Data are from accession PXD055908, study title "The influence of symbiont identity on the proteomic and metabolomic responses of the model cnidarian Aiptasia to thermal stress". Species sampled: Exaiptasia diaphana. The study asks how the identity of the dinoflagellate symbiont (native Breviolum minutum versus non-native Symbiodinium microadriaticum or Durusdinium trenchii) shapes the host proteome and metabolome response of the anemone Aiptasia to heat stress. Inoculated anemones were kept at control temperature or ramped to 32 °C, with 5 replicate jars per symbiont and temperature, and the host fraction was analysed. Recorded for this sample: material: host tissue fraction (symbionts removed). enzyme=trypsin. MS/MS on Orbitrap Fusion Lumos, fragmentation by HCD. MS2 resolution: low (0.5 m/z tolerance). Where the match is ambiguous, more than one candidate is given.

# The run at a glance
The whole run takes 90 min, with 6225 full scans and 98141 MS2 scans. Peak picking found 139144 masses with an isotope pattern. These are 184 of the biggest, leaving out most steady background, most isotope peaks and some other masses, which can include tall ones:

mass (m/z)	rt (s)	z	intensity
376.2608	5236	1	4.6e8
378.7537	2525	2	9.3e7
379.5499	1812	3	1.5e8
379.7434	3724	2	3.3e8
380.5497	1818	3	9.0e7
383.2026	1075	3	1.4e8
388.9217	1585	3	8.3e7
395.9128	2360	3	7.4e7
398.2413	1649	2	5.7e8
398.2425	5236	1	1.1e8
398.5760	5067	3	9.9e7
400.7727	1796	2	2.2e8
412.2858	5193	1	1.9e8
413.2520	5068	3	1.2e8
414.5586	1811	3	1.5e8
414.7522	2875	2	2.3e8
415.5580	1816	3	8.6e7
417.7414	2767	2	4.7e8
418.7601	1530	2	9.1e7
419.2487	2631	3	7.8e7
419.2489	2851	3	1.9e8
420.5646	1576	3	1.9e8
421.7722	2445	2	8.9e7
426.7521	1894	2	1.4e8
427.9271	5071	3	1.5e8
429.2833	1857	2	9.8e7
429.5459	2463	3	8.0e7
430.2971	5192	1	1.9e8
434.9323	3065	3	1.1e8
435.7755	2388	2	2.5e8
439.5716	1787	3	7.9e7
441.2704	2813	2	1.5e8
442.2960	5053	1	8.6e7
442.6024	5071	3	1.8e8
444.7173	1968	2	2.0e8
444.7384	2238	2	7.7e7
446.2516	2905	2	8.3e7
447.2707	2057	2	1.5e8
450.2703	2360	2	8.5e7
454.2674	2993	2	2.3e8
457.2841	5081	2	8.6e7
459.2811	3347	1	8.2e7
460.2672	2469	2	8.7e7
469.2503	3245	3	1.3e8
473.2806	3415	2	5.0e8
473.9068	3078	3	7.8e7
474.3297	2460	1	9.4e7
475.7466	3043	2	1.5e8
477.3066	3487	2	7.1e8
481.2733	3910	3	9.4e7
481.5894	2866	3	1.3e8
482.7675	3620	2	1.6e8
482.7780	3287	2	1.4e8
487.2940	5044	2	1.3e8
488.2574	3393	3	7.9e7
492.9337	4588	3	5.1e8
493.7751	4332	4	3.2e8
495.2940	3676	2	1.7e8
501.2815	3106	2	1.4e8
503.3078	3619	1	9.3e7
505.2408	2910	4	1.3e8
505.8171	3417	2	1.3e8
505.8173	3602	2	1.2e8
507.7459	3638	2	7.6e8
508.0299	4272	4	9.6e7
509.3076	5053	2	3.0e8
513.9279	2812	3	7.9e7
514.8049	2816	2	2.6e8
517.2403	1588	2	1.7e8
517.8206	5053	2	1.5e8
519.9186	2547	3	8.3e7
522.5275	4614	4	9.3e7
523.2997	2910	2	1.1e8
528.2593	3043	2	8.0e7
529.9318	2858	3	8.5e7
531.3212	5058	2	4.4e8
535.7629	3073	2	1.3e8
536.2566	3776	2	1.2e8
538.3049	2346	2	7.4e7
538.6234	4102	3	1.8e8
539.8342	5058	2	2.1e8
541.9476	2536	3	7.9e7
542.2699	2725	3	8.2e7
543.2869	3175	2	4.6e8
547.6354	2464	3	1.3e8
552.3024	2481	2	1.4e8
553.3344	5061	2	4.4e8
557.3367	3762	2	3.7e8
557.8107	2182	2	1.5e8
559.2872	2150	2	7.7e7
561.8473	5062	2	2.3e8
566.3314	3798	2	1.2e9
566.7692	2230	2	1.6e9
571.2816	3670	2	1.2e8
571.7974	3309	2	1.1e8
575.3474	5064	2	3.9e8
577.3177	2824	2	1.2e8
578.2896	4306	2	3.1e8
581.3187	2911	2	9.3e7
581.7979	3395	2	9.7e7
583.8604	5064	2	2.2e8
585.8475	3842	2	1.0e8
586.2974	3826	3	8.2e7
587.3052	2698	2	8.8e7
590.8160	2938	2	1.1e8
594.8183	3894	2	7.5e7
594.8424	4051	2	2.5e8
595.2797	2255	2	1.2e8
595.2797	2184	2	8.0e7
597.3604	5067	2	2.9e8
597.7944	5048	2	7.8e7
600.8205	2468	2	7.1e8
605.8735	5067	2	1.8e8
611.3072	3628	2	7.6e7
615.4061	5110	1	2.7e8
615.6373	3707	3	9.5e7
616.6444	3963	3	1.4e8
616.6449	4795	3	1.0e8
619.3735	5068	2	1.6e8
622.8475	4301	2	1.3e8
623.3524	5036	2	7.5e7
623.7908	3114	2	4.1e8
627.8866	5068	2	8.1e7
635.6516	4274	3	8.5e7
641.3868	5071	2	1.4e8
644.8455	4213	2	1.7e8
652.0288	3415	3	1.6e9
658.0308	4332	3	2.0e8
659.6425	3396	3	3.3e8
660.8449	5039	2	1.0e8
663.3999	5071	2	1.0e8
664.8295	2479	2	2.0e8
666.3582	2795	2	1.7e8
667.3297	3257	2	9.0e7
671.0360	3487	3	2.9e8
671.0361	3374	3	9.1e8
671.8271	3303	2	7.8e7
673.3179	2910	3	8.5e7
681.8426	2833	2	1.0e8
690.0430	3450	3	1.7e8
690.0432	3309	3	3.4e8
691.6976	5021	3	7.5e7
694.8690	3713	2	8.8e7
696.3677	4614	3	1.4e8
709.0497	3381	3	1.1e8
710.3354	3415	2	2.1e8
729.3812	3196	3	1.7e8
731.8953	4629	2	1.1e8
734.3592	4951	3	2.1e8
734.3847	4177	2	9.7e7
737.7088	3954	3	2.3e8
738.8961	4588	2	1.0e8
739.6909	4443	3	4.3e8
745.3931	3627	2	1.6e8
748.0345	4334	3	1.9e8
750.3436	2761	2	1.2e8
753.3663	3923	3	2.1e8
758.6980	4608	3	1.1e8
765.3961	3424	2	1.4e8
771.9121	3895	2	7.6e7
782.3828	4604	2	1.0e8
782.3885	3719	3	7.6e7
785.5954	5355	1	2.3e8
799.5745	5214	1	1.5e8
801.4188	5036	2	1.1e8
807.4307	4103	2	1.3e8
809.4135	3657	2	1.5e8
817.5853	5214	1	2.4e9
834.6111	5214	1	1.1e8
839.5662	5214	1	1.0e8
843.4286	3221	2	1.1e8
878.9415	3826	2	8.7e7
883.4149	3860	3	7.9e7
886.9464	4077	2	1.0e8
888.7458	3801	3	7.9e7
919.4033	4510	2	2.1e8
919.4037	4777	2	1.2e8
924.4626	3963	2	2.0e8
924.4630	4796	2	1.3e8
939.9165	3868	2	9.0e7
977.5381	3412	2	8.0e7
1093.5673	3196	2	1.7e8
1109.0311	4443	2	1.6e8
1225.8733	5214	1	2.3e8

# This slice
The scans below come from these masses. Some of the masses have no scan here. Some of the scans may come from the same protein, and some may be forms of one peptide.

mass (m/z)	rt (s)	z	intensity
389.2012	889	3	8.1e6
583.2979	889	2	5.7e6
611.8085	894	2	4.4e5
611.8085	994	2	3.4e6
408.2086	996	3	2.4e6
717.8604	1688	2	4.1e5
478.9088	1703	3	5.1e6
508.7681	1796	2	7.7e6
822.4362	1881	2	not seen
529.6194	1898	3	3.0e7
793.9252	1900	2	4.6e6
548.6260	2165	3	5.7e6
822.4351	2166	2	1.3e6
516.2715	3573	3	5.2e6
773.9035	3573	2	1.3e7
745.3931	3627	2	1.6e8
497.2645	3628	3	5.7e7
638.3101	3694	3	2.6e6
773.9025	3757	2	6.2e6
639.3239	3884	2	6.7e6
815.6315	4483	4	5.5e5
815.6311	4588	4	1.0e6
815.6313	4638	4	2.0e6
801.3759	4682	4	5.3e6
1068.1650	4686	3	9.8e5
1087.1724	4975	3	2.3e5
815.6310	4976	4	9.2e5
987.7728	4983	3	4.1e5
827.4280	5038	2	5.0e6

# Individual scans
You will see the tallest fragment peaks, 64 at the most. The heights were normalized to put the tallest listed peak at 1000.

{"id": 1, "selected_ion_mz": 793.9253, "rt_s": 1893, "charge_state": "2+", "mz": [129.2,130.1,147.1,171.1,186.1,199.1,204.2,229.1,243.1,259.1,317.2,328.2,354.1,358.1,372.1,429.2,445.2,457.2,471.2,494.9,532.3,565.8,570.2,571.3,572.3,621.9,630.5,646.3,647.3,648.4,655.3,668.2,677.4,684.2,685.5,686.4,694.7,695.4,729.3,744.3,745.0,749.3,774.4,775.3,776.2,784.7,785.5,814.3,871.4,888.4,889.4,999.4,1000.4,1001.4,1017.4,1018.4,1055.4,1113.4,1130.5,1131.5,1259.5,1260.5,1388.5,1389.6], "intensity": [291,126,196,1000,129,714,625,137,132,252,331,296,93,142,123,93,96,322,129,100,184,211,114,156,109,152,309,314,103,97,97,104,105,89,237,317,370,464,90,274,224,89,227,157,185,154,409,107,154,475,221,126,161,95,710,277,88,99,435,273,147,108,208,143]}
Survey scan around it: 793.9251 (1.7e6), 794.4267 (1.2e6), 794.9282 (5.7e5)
First choice: VVEELENKNSQLGK (99%)
What each peak is:
y1	147.1
a2	171.1
y2-H2O	186.1
b2	199.1
y2	204.2
y3	317.2
b3	328.2
a4	429.2
y4	445.2
b4	457.2
b8++	471.2
y5	532.3
y10++	565.8
b5	570.2
y11++	630.5
y6	646.3
y6 isotope	647.3
y12++	694.7
y13++	744.3
y7	774.4
y8	888.4
y8 isotope	889.4
y9-H2O	999.4
y9	1017.4
y9 isotope	1018.4
b9	1055.4
y10	1130.5
y10 isotope	1131.5
y11	1259.5
y11 isotope	1260.5
y12	1388.5
y12 isotope	1389.6

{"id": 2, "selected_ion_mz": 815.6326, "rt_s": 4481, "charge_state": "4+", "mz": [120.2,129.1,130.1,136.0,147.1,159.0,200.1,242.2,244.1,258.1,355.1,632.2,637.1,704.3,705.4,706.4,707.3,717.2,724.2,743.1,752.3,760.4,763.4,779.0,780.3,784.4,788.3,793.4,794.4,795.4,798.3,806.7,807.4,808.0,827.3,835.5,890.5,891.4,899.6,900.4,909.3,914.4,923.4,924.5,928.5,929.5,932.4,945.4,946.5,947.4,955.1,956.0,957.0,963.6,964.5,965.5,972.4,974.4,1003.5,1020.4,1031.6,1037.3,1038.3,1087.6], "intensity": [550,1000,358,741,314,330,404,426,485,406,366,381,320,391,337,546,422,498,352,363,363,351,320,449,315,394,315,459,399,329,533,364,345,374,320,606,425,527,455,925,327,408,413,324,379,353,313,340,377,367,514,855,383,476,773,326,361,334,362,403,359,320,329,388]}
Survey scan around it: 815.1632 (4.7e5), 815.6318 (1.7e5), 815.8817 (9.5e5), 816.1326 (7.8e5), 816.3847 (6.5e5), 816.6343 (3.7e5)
First choice: LKNLEADYD[+57.0215]TLQENFEELEDGKADM[+15.9949]QK (20%); alternatively LKNLEADYDTLQE[+57.0215]NFEELEDGKADM[+15.9949]QK (5%)
What each peak is (best match):
immonium F	120.2
immonium Y	136.0
y1	147.1
b2	242.2
b7	784.4
y7	793.4
y14++	835.5
y17++	1020.4
y9	1037.3

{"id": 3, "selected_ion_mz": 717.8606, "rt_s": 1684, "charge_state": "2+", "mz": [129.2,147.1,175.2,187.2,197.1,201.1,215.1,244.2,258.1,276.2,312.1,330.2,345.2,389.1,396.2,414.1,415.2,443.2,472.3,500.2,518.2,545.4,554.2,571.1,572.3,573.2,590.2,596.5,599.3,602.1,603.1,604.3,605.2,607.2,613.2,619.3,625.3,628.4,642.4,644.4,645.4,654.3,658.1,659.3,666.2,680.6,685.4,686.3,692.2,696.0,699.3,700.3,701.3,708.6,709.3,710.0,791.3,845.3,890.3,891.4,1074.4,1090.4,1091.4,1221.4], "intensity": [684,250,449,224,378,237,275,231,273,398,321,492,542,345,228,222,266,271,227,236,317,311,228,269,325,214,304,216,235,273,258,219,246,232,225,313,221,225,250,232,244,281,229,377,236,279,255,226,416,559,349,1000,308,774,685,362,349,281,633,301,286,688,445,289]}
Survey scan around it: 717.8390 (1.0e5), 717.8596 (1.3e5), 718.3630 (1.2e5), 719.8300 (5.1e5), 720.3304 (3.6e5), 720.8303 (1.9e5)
First choice: GRFTQE[+57.0215]NAELGR (90%)
What each peak is:
y1	175.2
b2-NH3	197.1
y2-NH3	215.1
y6++	330.2
y3	345.2
y5	545.4
b5-H2O	572.3
b5	590.2
y6	659.3
prec-H2O++	708.6
y7	845.3
b7	890.3
b7 isotope	891.4
y9	1074.4
b9	1090.4
b9 isotope	1091.4
y10	1221.4

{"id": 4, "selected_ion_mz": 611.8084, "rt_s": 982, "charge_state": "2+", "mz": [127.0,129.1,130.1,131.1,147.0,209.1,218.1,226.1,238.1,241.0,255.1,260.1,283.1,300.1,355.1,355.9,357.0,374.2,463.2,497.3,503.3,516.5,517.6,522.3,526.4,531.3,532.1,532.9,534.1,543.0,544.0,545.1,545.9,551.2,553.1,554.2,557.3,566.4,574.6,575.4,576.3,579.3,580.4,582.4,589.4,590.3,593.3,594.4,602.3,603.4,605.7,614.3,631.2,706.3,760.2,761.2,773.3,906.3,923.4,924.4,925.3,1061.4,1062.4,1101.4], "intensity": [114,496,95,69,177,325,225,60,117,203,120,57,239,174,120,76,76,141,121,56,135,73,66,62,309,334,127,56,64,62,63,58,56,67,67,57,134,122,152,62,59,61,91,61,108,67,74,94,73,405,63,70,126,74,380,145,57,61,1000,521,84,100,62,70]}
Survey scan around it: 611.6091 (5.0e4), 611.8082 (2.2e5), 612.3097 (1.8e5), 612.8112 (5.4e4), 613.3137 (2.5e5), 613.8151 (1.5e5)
First choice: [+57.0215]-NKYEQEGVAK (85%)
What each peak is:
y1-H2O	129.1
y1	147.0
y2	218.1
b2-NH3	283.1
b2	300.1
y4	374.2
b3	463.2
y5	503.3
y9++	526.4
y6-NH3	614.3
y6	631.2
y7	760.2
y7 isotope	761.2
y8	923.4
y8 isotope	924.4

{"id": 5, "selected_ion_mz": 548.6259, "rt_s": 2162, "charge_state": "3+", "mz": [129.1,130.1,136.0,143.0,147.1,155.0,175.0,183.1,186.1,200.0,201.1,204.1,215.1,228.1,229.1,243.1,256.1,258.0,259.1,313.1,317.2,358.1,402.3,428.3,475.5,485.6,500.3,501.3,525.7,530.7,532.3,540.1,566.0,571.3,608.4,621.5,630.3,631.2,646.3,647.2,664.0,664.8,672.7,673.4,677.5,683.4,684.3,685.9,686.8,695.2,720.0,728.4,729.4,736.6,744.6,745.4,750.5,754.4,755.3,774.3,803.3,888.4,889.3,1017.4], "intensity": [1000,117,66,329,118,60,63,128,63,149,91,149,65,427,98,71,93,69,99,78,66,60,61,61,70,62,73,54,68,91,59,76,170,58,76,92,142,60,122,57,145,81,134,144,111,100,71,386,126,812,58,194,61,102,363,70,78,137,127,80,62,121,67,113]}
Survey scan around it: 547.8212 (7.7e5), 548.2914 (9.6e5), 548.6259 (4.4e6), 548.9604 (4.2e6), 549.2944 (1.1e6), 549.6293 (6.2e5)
Compared with scan 1, the neutral mass is about 57.02 Da heavier. The peaks in common include that scan's y6, y7, y8, y9, y10++, y11++, y12++ and y13++. Moved by the same mass: scan 1's b2 to 256.1.
First choice: [+57.0215]-VVEELENKNSQLGK (75%); alternatively VVE[+57.0215]ELENKNSQLGK (5%)
What each peak is (best match):
a1 or y1-H2O	129.1
y1	147.1
y2-H2O	186.1
y2	204.1
a2	228.1
b2	256.1
y7+++	259.1
y3	317.2
y5	532.3
y10++	566.0
y11-H2O++	621.5
y11++	630.3
y6	646.3
y6 isotope	647.2
y12-H2O++	685.9
y12++	695.2
y13++	744.6
y7	774.3
y8	888.4
y8 isotope	889.3
y9	1017.4

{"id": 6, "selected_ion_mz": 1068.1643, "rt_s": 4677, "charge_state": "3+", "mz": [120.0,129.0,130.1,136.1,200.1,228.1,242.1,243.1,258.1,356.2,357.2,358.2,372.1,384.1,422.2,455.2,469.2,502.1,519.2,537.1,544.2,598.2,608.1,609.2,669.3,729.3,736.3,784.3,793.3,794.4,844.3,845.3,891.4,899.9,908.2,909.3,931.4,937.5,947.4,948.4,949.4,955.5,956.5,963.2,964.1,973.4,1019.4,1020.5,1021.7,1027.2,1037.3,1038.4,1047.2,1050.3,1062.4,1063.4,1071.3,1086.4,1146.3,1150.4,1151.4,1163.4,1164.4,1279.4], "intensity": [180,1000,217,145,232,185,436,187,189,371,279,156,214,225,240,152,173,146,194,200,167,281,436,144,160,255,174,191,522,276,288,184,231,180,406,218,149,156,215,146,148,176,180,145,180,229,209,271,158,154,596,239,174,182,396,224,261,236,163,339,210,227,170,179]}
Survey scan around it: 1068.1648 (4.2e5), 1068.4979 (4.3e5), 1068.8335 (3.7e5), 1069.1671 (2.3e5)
First choice: LKNLEADYDTLQENFEELEDGKADM[+15.9949]QK (99%)
What each peak is:
immonium F	120.0
y1-H2O	129.0
immonium Y	136.1
b2	242.1
b3	356.2
y3	422.2
b4	469.2
y4	537.1
b5	598.2
y5	608.1
y5 isotope	609.2
b6	669.3
y6	736.3
b7	784.3
y7	793.3
y7 isotope	794.4
y15++	899.9
y8	908.2
y8 isotope	909.3
b8	947.4
b8 isotope	948.4
y16++	964.1
y9-H2O or b26+++	1019.4
y17++	1020.5
b17++	1027.2
y9	1037.3
y9 isotope	1038.4
y10	1150.4
y10 isotope	1151.4
b10	1163.4
b10 isotope	1164.4
y11	1279.4

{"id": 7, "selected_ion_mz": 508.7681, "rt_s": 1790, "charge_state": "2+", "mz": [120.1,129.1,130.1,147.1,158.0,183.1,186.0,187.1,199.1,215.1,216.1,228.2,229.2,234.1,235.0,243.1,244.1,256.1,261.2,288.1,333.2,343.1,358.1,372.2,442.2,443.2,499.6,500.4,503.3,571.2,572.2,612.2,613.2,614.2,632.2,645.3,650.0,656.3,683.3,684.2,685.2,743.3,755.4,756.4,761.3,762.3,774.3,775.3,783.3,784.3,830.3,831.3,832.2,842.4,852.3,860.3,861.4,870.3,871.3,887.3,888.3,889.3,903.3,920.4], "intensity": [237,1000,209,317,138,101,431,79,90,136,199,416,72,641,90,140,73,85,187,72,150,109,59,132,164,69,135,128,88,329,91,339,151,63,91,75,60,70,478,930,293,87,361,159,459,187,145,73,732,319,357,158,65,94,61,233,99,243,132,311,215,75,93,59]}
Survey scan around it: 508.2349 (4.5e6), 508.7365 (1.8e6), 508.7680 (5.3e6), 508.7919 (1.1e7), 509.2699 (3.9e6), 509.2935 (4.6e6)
First choice: [+57.0215]-VVEELENK (85%)
What each peak is:
a1	129.1
y1	147.1
a2	228.2
y2-H2O	243.1
b2	256.1
y2	261.2
y3-H2O or y6-H2O++	372.2
prec-H2O++	499.6
y4	503.3
y5	632.2
y6-H2O	743.3
y6	761.3
y6 isotope	762.3
y7-H2O or a7	842.4
b7-H2O	852.3
y7	860.3
y7 isotope	861.4
b7	870.3
b7 isotope	871.3

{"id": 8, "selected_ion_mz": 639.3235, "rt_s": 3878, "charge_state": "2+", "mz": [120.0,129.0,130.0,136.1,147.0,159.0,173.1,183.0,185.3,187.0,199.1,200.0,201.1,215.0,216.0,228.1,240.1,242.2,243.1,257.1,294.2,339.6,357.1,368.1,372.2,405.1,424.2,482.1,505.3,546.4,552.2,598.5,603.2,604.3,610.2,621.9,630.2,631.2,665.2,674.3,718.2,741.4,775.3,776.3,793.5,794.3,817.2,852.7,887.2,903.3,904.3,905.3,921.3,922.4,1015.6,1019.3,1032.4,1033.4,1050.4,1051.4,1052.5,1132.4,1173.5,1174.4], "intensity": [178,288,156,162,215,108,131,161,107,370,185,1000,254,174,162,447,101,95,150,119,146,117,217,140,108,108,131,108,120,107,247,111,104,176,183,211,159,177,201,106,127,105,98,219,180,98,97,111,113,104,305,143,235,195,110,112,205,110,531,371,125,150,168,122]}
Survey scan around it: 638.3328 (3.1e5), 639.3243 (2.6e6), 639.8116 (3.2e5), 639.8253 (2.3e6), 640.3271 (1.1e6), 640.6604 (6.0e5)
First choice: NLEQQLEEFK (99%)
What each peak is:
immonium F	120.0
y1-H2O	129.0
y1	147.0
a2	200.0
b2	228.1
y2	294.2
b3	357.1
y3-H2O	405.1
y4	552.2
prec-H2O++	630.2
y5	665.2
y6-NH3	776.3
y7-NH3	904.3
y7-NH3 isotope	905.3
y7	921.3
y8-H2O	1032.4
y8	1050.4
y8 isotope	1051.4

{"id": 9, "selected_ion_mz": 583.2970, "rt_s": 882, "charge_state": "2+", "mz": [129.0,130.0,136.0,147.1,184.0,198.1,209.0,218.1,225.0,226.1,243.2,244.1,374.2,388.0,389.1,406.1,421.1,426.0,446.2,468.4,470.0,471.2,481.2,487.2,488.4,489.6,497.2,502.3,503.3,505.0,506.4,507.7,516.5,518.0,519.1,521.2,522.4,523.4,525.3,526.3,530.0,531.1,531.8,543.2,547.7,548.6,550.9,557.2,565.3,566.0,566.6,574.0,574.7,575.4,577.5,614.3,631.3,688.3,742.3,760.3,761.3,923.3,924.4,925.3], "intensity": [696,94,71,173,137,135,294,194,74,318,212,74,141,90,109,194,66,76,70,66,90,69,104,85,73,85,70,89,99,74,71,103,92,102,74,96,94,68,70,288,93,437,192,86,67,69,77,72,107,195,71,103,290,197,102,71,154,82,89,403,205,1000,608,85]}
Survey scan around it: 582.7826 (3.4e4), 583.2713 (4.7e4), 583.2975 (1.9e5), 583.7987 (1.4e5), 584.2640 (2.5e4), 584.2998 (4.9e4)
Relative to scan 4, this peptide measures about 57.02 Da lighter. The peaks in common include that scan's y1, y2, y4, y5, y6, y7, y8 and y9++. Shifted by that mass: scan 4's b3 to 406.1.
First choice: NKYEQEGVAK (99%)
What each peak is:
y1-H2O	129.0
immonium Y	136.0
y1	147.1
y2	218.1
b2-H2O	225.0
b2-NH3	226.1
b2 or y5-H2O++	243.2
y4	374.2
b3-NH3	389.1
b3	406.1
y5	503.3
y9++	526.3
y6-NH3	614.3
y6	631.3
y7-H2O	742.3
y7	760.3
y7 isotope	761.3
y8	923.3
y8 isotope	924.4

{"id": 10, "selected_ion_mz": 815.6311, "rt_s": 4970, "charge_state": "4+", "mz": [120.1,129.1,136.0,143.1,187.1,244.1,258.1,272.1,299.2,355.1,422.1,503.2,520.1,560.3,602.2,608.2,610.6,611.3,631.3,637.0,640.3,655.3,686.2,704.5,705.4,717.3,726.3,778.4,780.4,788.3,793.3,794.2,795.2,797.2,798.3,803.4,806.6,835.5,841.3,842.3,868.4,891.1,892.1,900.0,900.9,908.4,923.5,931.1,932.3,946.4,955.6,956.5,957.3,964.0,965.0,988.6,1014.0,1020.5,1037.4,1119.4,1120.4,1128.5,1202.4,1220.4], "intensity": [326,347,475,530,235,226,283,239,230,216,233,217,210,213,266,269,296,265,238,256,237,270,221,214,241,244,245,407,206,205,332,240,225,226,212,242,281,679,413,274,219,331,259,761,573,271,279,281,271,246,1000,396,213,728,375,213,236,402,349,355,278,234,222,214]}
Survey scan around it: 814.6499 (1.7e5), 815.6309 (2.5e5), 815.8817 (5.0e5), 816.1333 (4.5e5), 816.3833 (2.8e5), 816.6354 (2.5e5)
First choice: LK[+57.0215]NLEADYDTLQENFEELEDGKADM[+15.9949]QK (25%); alternatively LKNLE[+57.0215]ADYDTLQENFEELEDGKADM[+15.9949]QK (20%); alternatively [+57.0215]-LKNLEADYDTLQENFEELEDGKADM[+15.9949]QK (15%)
What each peak is (best match):
immonium F	120.1
y1-H2O	129.1
immonium Y	136.0
y2-NH3	258.1
b2	299.2
y3	422.1
y4-NH3	520.1
b9++	560.3
y5	608.2
y11++	640.3
b5	655.3
b6	726.3
y13++	778.4
y7	793.3
y14++	835.5
b7	841.3
b7 isotope	842.3
y15++	900.0
y8	908.4
y16++	964.0
y17++	1020.5
y9	1037.4
b9	1119.4
b9 isotope	1120.4
y19++	1128.5
b10-H2O	1202.4
b10	1220.4

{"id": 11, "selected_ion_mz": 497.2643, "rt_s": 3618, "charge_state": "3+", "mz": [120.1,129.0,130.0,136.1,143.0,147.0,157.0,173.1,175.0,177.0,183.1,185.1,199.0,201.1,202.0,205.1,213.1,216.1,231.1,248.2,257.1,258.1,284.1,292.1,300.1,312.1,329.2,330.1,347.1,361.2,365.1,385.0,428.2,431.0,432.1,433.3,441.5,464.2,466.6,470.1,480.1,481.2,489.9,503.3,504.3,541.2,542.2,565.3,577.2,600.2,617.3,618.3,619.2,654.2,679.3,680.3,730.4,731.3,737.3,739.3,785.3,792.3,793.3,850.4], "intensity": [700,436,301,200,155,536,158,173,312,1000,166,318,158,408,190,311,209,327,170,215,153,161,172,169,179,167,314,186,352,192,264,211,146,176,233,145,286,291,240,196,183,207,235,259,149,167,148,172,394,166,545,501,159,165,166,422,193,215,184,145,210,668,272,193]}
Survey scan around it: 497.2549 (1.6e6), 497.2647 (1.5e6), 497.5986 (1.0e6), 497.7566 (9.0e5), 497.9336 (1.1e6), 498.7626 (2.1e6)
First choice: LSETEEALNAALTK (99%)
What each peak is:
y1-H2O	129.0
y1	147.0
a2	173.1
b2-H2O	183.1
b2	201.1
y2-NH3	231.1
y2	248.2
b3-H2O	312.1
y3	361.2
y4	432.1
y5	503.3
b11++	565.3
y6	617.3
y7	730.4

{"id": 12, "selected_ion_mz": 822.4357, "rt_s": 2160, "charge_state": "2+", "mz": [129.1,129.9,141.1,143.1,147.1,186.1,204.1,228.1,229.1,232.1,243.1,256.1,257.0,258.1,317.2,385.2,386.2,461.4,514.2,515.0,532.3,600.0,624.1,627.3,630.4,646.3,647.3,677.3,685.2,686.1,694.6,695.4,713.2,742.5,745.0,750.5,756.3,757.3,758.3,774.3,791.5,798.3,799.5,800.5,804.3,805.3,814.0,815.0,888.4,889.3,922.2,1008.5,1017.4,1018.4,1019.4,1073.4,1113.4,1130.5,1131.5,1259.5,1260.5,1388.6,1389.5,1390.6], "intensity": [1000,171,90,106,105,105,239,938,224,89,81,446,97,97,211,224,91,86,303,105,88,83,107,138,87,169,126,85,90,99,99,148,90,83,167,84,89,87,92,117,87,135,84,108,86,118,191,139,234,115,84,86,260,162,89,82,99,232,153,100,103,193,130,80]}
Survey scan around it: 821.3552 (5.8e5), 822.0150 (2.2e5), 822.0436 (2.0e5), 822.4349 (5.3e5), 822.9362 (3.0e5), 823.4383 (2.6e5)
Compared with scan 1, this peptide measures about 57.02 Da heavier. Recurring here: that scan's y6, y7, y8, y9, y10, y11, y11++ and y12. Shifted by that mass: that scan's b2 to 256.1, b3 to 385.2, b4 to 514.2, b5 to 627.3.
First choice: [+57.0215]-VVEELENKNSQLGK (70%)
What each peak is:
a1	129.1
y1	147.1
y2-H2O	186.1
y2	204.1
a2	228.1
b2	256.1
y3	317.2
b3	385.2
b4	514.2
b4 isotope	515.0
y5	532.3
b5	627.3
y11++	630.4
y6	646.3
b6	756.3
y7	774.3
y8	888.4
y8 isotope	889.3
y9	1017.4
y9 isotope	1018.4
y10	1130.5
y10 isotope	1131.5
y11	1259.5
y12	1388.6
y12 isotope	1389.5

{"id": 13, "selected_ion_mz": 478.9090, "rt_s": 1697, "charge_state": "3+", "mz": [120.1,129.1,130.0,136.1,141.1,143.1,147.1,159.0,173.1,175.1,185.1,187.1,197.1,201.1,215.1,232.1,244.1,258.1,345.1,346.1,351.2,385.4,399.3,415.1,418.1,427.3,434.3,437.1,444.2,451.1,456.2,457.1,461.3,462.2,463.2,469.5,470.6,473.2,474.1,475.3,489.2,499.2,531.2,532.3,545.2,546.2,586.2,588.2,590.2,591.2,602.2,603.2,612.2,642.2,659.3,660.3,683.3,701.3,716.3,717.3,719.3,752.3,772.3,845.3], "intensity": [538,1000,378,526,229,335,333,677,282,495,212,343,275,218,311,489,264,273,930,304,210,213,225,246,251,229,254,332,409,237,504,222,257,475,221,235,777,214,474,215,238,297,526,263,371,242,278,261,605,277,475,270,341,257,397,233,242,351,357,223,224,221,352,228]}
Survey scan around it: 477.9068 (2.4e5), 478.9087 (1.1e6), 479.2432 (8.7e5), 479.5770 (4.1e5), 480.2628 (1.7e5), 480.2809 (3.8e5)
First choice: GRFTQE[+57.0215]NAELGR (40%); alternatively GRFTQENAE[+57.0215]LGR (30%)
What each peak is (best match):
immonium F	120.1
y3++	173.1
y1	175.1
b2-NH3	197.1
y2	232.1
y3	345.1
b4-H2O	444.2
b4	462.2
y4	474.1
y5	545.2
b5	590.2
b5 isotope	591.2
b10++	602.2
y6-NH3	642.2
y6	659.3
y7	845.3

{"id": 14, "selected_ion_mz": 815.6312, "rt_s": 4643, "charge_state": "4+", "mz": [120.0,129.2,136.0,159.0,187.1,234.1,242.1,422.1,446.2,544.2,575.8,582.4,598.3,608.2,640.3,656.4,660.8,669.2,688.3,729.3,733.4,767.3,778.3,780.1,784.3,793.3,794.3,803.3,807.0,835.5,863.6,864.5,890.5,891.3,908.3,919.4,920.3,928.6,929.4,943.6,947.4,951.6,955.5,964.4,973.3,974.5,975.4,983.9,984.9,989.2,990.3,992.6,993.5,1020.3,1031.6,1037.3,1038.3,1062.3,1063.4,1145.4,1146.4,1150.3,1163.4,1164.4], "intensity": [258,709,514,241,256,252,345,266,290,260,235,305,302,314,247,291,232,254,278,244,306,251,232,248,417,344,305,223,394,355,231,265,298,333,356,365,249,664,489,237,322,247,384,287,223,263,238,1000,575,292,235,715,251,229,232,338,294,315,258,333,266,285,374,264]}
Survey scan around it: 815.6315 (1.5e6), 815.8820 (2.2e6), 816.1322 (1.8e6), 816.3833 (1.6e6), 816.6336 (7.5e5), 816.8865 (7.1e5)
First choice: LKNLEADYDTLQENFE[+57.0215]ELEDGKADM[+15.9949]QK (45%); alternatively LKNLEADYDTLQE[+57.0215]NFEELEDGKADM[+15.9949]QK (20%); alternatively LKNLEADYDTLQENFEE[+57.0215]LEDGKADM[+15.9949]QK (10%)
What each peak is (best match):
immonium F	120.0
immonium Y	136.0
b2	242.1
y3	422.1
y10++	575.8
b10++	582.4
b5	598.3
y5	608.2
y11++	640.3
b6	669.2
y18+++ or y12++	733.4
b13++ or b7-NH3	767.3
b7	784.3
y7	793.3
y13++	807.0
y14++	863.6
y8	908.3
y15++	928.6
b8	947.4
y16++	992.6
y9-NH3	1020.3
y9	1037.3
b9	1062.3
b9 isotope	1063.4
y10	1150.3
b10	1163.4
b10 isotope	1164.4

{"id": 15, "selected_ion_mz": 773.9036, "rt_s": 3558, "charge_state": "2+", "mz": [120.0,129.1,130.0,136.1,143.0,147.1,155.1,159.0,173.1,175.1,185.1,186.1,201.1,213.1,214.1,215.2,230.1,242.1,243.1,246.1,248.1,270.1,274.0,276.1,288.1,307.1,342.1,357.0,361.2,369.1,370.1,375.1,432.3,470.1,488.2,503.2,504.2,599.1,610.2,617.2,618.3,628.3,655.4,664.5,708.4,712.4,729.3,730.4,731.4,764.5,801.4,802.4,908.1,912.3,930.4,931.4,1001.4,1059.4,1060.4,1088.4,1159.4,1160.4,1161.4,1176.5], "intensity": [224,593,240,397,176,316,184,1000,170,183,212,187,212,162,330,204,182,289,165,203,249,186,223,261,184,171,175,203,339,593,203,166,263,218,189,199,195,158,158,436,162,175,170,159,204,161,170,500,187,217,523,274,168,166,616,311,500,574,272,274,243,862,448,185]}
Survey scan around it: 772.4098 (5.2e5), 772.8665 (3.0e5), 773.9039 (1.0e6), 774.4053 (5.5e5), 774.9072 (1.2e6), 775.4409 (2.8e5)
Against scan 11, this peptide measures about 57.02 Da heavier. Shared peaks include scan 11's b2, y1, y2, y3, y4, y5 and y7.
First choice: LSE[+57.0215]TEEALNAALTK (85%)
What each peak is:
y1-H2O	129.1
y1	147.1
a2	173.1
b2	201.1
y2-H2O	230.1
y2	248.1
y3	361.2
b3-H2O	369.1
b3-H2O isotope	370.1
y4	432.3
b4-H2O	470.1
b4	488.2
y5	503.2
b5-H2O	599.1
b5 or y6	617.2
y7-H2O	712.4
y7	730.4
y7 isotope	731.4
y8	801.4
y8 isotope	802.4
b8-H2O	912.3
y9 or b8	930.4
y10	1059.4
y10 isotope	1060.4
y11	1160.4
y11 isotope	1161.4

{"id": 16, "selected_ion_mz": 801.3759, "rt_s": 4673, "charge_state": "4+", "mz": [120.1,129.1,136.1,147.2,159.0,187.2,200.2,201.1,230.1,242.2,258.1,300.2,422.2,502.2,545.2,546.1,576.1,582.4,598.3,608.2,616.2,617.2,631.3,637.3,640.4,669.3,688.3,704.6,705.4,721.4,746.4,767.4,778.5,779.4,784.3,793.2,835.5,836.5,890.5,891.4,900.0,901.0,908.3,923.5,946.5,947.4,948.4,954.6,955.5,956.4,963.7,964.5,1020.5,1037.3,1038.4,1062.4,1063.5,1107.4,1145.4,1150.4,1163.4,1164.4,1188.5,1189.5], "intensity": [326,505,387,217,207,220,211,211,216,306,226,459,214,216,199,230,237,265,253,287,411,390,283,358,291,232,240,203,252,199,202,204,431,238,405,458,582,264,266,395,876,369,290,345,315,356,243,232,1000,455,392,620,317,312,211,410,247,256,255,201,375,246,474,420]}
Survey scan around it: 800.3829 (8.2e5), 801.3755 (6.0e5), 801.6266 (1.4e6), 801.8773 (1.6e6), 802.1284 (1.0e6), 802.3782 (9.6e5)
Same neutral mass as scan 6, at another charge and at about the same time. Shared peaks include that scan's y5, y7, y8, y9, y10, y15++, y16++ and y17++.
First choice: LKNLEADYDTLQENFEELEDGKADM[+15.9949]QK (99%)
What each peak is:
immonium F	120.1
immonium Y	136.1
y1	147.2
b2	242.2
y2-NH3	258.1
y3	422.2
b10++	582.4
b5	598.3
y5	608.2
y11++	640.4
b6	669.3
b13++	767.4
y13++	778.5
b7	784.3
y7	793.2
y14++	835.5
y15++	900.0
y8	908.3
b8	947.4
b8 isotope	948.4
y16++	963.7
y17++	1020.5
y9	1037.3
y9 isotope	1038.4
b9	1062.4
b9 isotope	1063.5
b10-H2O	1145.4
y10	1150.4
b10	1163.4
b10 isotope	1164.4

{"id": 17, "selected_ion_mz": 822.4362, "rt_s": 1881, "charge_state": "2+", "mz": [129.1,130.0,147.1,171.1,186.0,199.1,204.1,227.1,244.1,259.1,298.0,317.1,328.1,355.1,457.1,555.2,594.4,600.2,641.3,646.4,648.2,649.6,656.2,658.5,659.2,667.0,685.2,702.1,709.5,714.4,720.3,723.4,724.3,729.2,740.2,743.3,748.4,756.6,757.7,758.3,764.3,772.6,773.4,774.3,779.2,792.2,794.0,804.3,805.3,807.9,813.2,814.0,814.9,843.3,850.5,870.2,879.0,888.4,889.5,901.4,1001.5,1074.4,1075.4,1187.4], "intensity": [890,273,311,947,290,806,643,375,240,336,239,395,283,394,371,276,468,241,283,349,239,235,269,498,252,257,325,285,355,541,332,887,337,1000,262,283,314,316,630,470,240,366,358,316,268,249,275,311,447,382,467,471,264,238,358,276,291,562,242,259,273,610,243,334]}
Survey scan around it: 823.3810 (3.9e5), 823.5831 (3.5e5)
Relative to scan 1, the neutral mass is about 57.02 Da heavier. Recurring here: scan 1's b3, b4, y1, y2, y3, y6, y7 and y8. Moved by the same mass, divided by the ion's charge: that scan's y9 to 1074.4, y10 to 1187.4, y10++ to 594.4, y12++ to 723.4.
First choice: VVEELE[+57.0215]NKNSQLGK (75%)
What each peak is:
y1-H2O	129.1
y1	147.1
a2	171.1
y2-H2O	186.0
b2	199.1
y2	204.1
y3	317.1
b3	328.1
b4	457.1
y10++	594.4
b10++	600.2
y6	646.4
y12++	723.4
y7	774.3
prec-H2O++	813.2
b7	870.2
y8	888.4
y8 isotope	889.5
y9	1074.4
y9 isotope	1075.4
y10	1187.4

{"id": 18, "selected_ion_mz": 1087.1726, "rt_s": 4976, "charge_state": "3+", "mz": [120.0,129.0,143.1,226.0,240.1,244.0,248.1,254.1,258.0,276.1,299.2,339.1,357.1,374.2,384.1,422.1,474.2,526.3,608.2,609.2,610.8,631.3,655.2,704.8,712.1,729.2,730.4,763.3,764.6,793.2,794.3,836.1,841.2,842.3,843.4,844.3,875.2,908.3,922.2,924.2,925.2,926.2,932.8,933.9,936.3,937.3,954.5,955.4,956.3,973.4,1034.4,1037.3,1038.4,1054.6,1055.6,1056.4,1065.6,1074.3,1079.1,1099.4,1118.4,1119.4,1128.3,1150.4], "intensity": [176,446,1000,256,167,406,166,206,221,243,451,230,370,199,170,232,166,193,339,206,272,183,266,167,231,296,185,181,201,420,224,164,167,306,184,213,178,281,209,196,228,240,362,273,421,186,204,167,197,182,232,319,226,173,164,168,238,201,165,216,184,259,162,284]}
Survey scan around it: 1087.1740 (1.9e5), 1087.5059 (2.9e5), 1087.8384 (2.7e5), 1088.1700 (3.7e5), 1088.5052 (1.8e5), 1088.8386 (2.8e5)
Compared with scan 16, this peptide measures about 57.02 Da heavier. The peaks in common include that scan's y3, y5, y7, y8, y9 and y10. Moved by the same mass, divided by the ion's charge: scan 16's b2 to 299.2, b5 to 655.2, b9 to 1119.4, b10++ to 610.8.
First choice: [+57.0215]-LKNLEADYDTLQENFEELEDGKADM[+15.9949]QK (50%); alternatively LK[+57.0215]NLEADYDTLQENFEELEDGKADM[+15.9949]QK (15%)
What each peak is (best match):
immonium F	120.0
y1-H2O	129.0
a1	143.1
y2-NH3	258.0
b2	299.2
y3	422.1
b4	526.3
y5	608.2
b10++	610.8
b5	655.2
y12++	704.8
y7	793.2
y7 isotope	794.3
y8	908.3
b15++	926.2
y9	1037.3
y9 isotope	1038.4
b9	1119.4
y19++	1128.3
y10	1150.4

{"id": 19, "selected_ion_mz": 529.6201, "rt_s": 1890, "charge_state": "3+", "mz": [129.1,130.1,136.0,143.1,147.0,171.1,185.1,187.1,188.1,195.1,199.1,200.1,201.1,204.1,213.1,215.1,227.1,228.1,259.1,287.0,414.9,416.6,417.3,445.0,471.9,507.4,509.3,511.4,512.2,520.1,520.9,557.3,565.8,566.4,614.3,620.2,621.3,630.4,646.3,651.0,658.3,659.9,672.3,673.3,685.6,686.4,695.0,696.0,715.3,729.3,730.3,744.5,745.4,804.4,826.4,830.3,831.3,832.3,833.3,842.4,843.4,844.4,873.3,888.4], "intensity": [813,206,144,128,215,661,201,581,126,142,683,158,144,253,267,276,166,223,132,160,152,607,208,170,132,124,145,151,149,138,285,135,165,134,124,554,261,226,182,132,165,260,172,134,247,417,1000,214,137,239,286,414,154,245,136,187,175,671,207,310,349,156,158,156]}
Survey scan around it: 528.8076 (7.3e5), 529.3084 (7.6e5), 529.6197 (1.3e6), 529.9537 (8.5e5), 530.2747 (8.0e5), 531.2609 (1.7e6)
Same neutral mass as scan 1, at another charge and at about the same time. Recurring here: that scan's y1, y2, y6, y8, y10++, y11++, y12++ and y13++.
First choice: VVEELENKNSQLGK (99%)
What each peak is:
y1-H2O	129.1
y1	147.0
a2	171.1
b2	199.1
y2	204.1
y8++	445.0
y9++	509.3
y10++	565.8
y11++	630.4
y6	646.3
y12++	695.0
y13++	744.5
y8	888.4

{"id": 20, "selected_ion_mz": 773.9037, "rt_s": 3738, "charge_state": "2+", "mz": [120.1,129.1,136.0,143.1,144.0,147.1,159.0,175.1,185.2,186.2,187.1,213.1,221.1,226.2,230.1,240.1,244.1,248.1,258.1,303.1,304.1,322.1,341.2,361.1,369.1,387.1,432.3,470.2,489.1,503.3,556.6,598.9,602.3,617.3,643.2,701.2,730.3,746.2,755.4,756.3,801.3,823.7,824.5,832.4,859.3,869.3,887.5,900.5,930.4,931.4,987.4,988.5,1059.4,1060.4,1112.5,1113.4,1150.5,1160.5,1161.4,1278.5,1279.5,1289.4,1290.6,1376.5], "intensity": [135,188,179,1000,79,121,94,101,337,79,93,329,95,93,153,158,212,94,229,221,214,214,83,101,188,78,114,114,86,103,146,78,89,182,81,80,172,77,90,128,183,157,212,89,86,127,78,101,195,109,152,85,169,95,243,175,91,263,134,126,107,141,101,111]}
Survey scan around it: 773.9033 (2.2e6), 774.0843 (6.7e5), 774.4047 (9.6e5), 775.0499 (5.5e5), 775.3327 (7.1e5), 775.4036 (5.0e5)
Same precursor as scan 15, but 3 min later. A modification may sit on another residue here, which would move the fragments between the two sites. Shared peaks include scan 15's y2, y3, y4, y5, y7, y8, y10 and y11.
First choice: [+57.0215]-LSETEEALNAALTK (85%)
What each peak is:
y1-H2O	129.1
a1	143.1
y1	147.1
a2 or y2-H2O	230.1
y2	248.1
b2	258.1
y3	361.1
b3-H2O	369.1
b3	387.1
y4	432.3
b4-H2O	470.2
y5	503.3
y6 or b5	617.3
y7	730.3
b6	746.2
y8	801.3
y9	930.4
y9 isotope	931.4
y10	1059.4
y10 isotope	1060.4
y11	1160.5
y11 isotope	1161.4
y12	1289.4
y12 isotope	1290.6
y13	1376.5

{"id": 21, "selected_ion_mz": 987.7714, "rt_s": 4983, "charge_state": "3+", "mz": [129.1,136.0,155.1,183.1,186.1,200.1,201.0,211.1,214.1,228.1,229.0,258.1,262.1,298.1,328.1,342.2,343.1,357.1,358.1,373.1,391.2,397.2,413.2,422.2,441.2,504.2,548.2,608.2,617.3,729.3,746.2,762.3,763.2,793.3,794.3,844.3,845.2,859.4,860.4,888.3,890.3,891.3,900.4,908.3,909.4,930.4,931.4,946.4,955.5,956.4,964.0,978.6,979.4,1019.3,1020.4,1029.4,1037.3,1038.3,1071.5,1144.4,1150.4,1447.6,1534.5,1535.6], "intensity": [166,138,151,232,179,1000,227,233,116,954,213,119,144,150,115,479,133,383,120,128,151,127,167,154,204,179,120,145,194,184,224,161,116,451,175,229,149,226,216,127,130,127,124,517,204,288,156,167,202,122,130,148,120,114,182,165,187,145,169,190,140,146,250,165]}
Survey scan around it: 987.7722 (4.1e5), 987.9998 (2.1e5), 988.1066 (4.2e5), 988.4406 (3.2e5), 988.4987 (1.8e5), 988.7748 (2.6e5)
Compared with scan 6, the neutral mass is about 241.18 Da lighter. Recurring here: that scan's y5, y7, y8, y9, y10, y15++, y16++ and y17++. Shifted by that mass: that scan's b4 to 228.1 (b2 here), b5 to 357.1 (b3 here).
First choice: NLEADYDTLQENFEELEDGKADM[+15.9949]QK (90%)
What each peak is:
immonium Y	136.0
a2	200.1
b2	228.1
b3	357.1
b3 isotope	358.1
y7++	397.2
y3	422.2
y5	608.2
y7	793.3
y7 isotope	794.3
y8-H2O	890.3
y15++	900.4
y8	908.3
y8 isotope	909.4
y16++	964.0
y17++	1020.4
y9	1037.3
y9 isotope	1038.3
y10	1150.4

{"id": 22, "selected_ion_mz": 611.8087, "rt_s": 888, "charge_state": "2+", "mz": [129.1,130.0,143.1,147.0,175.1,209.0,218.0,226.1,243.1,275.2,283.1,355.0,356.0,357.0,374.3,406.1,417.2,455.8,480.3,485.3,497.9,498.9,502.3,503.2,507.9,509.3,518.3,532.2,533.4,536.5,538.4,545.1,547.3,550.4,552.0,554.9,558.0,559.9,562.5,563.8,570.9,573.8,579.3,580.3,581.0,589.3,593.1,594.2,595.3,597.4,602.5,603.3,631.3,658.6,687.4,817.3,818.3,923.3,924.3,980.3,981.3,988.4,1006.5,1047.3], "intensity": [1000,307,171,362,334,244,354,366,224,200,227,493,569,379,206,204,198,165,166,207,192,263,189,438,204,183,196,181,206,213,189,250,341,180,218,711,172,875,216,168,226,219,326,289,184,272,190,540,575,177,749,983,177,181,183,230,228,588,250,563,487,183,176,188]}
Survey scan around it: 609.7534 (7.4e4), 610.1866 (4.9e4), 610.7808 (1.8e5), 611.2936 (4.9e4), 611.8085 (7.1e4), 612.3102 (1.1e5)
First choice: not identified

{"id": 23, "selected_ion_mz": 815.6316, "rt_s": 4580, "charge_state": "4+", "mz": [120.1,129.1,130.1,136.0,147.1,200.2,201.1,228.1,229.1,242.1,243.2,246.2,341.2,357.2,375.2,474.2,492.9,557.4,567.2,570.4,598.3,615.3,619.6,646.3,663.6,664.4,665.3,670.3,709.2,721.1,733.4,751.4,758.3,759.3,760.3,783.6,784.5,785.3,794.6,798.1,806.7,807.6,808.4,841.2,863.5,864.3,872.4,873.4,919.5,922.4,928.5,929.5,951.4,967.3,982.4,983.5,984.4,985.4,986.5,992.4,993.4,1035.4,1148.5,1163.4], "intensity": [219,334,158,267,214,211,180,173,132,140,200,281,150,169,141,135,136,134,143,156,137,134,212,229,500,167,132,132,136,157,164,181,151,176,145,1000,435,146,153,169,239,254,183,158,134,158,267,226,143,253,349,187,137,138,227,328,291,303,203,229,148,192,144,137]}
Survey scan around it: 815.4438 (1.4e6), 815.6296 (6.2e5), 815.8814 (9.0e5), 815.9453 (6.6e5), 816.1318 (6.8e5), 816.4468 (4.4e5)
First choice: LKNLEADYDTLQENFEELEDGKAD[+57.0215]M[+15.9949]QK (45%); alternatively LKNLEADYDTLQENFEELE[+57.0215]DGKADM[+15.9949]QK (5%); alternatively LKNLEADYDTLQENFEELED[+57.0215]GKADM[+15.9949]QK (5%); alternatively LKNLEADYDTLQENFE[+57.0215]ELEDGKADM[+15.9949]QK (5%)
What each peak is (best match):
immonium F	120.1
y1-H2O	129.1
immonium Y	136.0
y1	147.1
b2	242.1
b5	598.3
y15+++	619.6
y12++ or y18+++	733.4
y14++ or y21+++	864.3
a8 or y15-H2O++	919.5
y15++	928.5
y16-H2O++	983.5
y16++	992.4
b10	1163.4

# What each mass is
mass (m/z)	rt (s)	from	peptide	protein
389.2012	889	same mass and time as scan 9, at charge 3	NKYEQEGVAK	Myosin heavy chain (A0A913XA98)
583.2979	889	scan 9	NKYEQEGVAK	Myosin heavy chain (A0A913XA98)
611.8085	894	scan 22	unknown	-
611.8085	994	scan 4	[+57.0215]-NKYEQEGVAK	Myosin heavy chain (A0A913XA98)
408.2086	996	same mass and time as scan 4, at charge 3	[+57.0215]-NKYEQEGVAK	Myosin heavy chain (A0A913XA98)
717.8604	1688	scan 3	GRFTQE[+57.0215]NAELGR	Myosin heavy chain (A0A913XA98)
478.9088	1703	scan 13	GRFTQE[+57.0215]NAELGR (only a guess)	Myosin heavy chain (A0A913XA98), if the peptide is right
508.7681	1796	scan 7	[+57.0215]-VVEELENK	Myosin heavy chain (A0A913XA98)
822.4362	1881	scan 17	VVEELE[+57.0215]NKNSQLGK (uncertain)	Myosin heavy chain (A0A913XA98), if the peptide is right
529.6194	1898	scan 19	VVEELENKNSQLGK	Myosin heavy chain (A0A913XA98)
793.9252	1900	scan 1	VVEELENKNSQLGK	Myosin heavy chain (A0A913XA98)
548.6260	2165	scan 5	[+57.0215]-VVEELENKNSQLGK (uncertain)	Myosin heavy chain (A0A913XA98), if the peptide is right
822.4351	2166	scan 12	[+57.0215]-VVEELENKNSQLGK (uncertain)	Myosin heavy chain (A0A913XA98), if the peptide is right
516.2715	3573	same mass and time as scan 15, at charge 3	LSE[+57.0215]TEEALNAALTK	Myosin heavy chain (A0A913XA98)
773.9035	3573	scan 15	LSE[+57.0215]TEEALNAALTK	Myosin heavy chain (A0A913XA98)
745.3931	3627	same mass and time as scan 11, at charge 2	LSETEEALNAALTK	Myosin heavy chain (A0A913XA98)
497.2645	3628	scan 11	LSETEEALNAALTK	Myosin heavy chain (A0A913XA98)
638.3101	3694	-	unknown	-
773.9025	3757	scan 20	[+57.0215]-LSETEEALNAALTK	Myosin heavy chain (A0A913XA98)
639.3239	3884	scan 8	NLEQQLEEFK	Myosin heavy chain (A0A913XA98)
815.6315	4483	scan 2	LKNLEADYD[+57.0215]TLQENFEELEDGKADM[+15.9949]QK (only a guess)	Myosin heavy chain (A0A913XA98), if the peptide is right
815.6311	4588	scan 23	LKNLEADYDTLQENFEELEDGKAD[+57.0215]M[+15.9949]QK (only a guess)	Myosin heavy chain (A0A913XA98), if the peptide is right
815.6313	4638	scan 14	LKNLEADYDTLQENFE[+57.0215]ELEDGKADM[+15.9949]QK (only a guess)	Myosin heavy chain (A0A913XA98), if the peptide is right
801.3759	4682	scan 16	LKNLEADYDTLQENFEELEDGKADM[+15.9949]QK	Myosin heavy chain (A0A913XA98)
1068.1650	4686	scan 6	LKNLEADYDTLQENFEELEDGKADM[+15.9949]QK	Myosin heavy chain (A0A913XA98)
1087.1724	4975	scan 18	[+57.0215]-LKNLEADYDTLQENFEELEDGKADM[+15.9949]QK (uncertain)	Myosin heavy chain (A0A913XA98), if the peptide is right
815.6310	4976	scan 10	LK[+57.0215]NLEADYDTLQENFEELEDGKADM[+15.9949]QK (only a guess)	Myosin heavy chain (A0A913XA98), if the peptide is right
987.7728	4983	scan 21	NLEADYDTLQENFEELEDGKADM[+15.9949]QK	Myosin heavy chain (A0A913XA98)
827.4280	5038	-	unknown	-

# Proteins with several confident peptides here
- Scans 1, 3, 4, 6, 7, 8, 9, 11, 15, 16, 19, 20 and 21: 8 peptides of Myosin heavy chain (A0A913XA98). These scans cover residues 1264-1289, 1293-1302, 1319-1345, 1359-1368 and 1383-1396 of its 1944 residues. Scans 2, 5, 10, 12, 13, 14, 17, 18 and 23 may belong here too.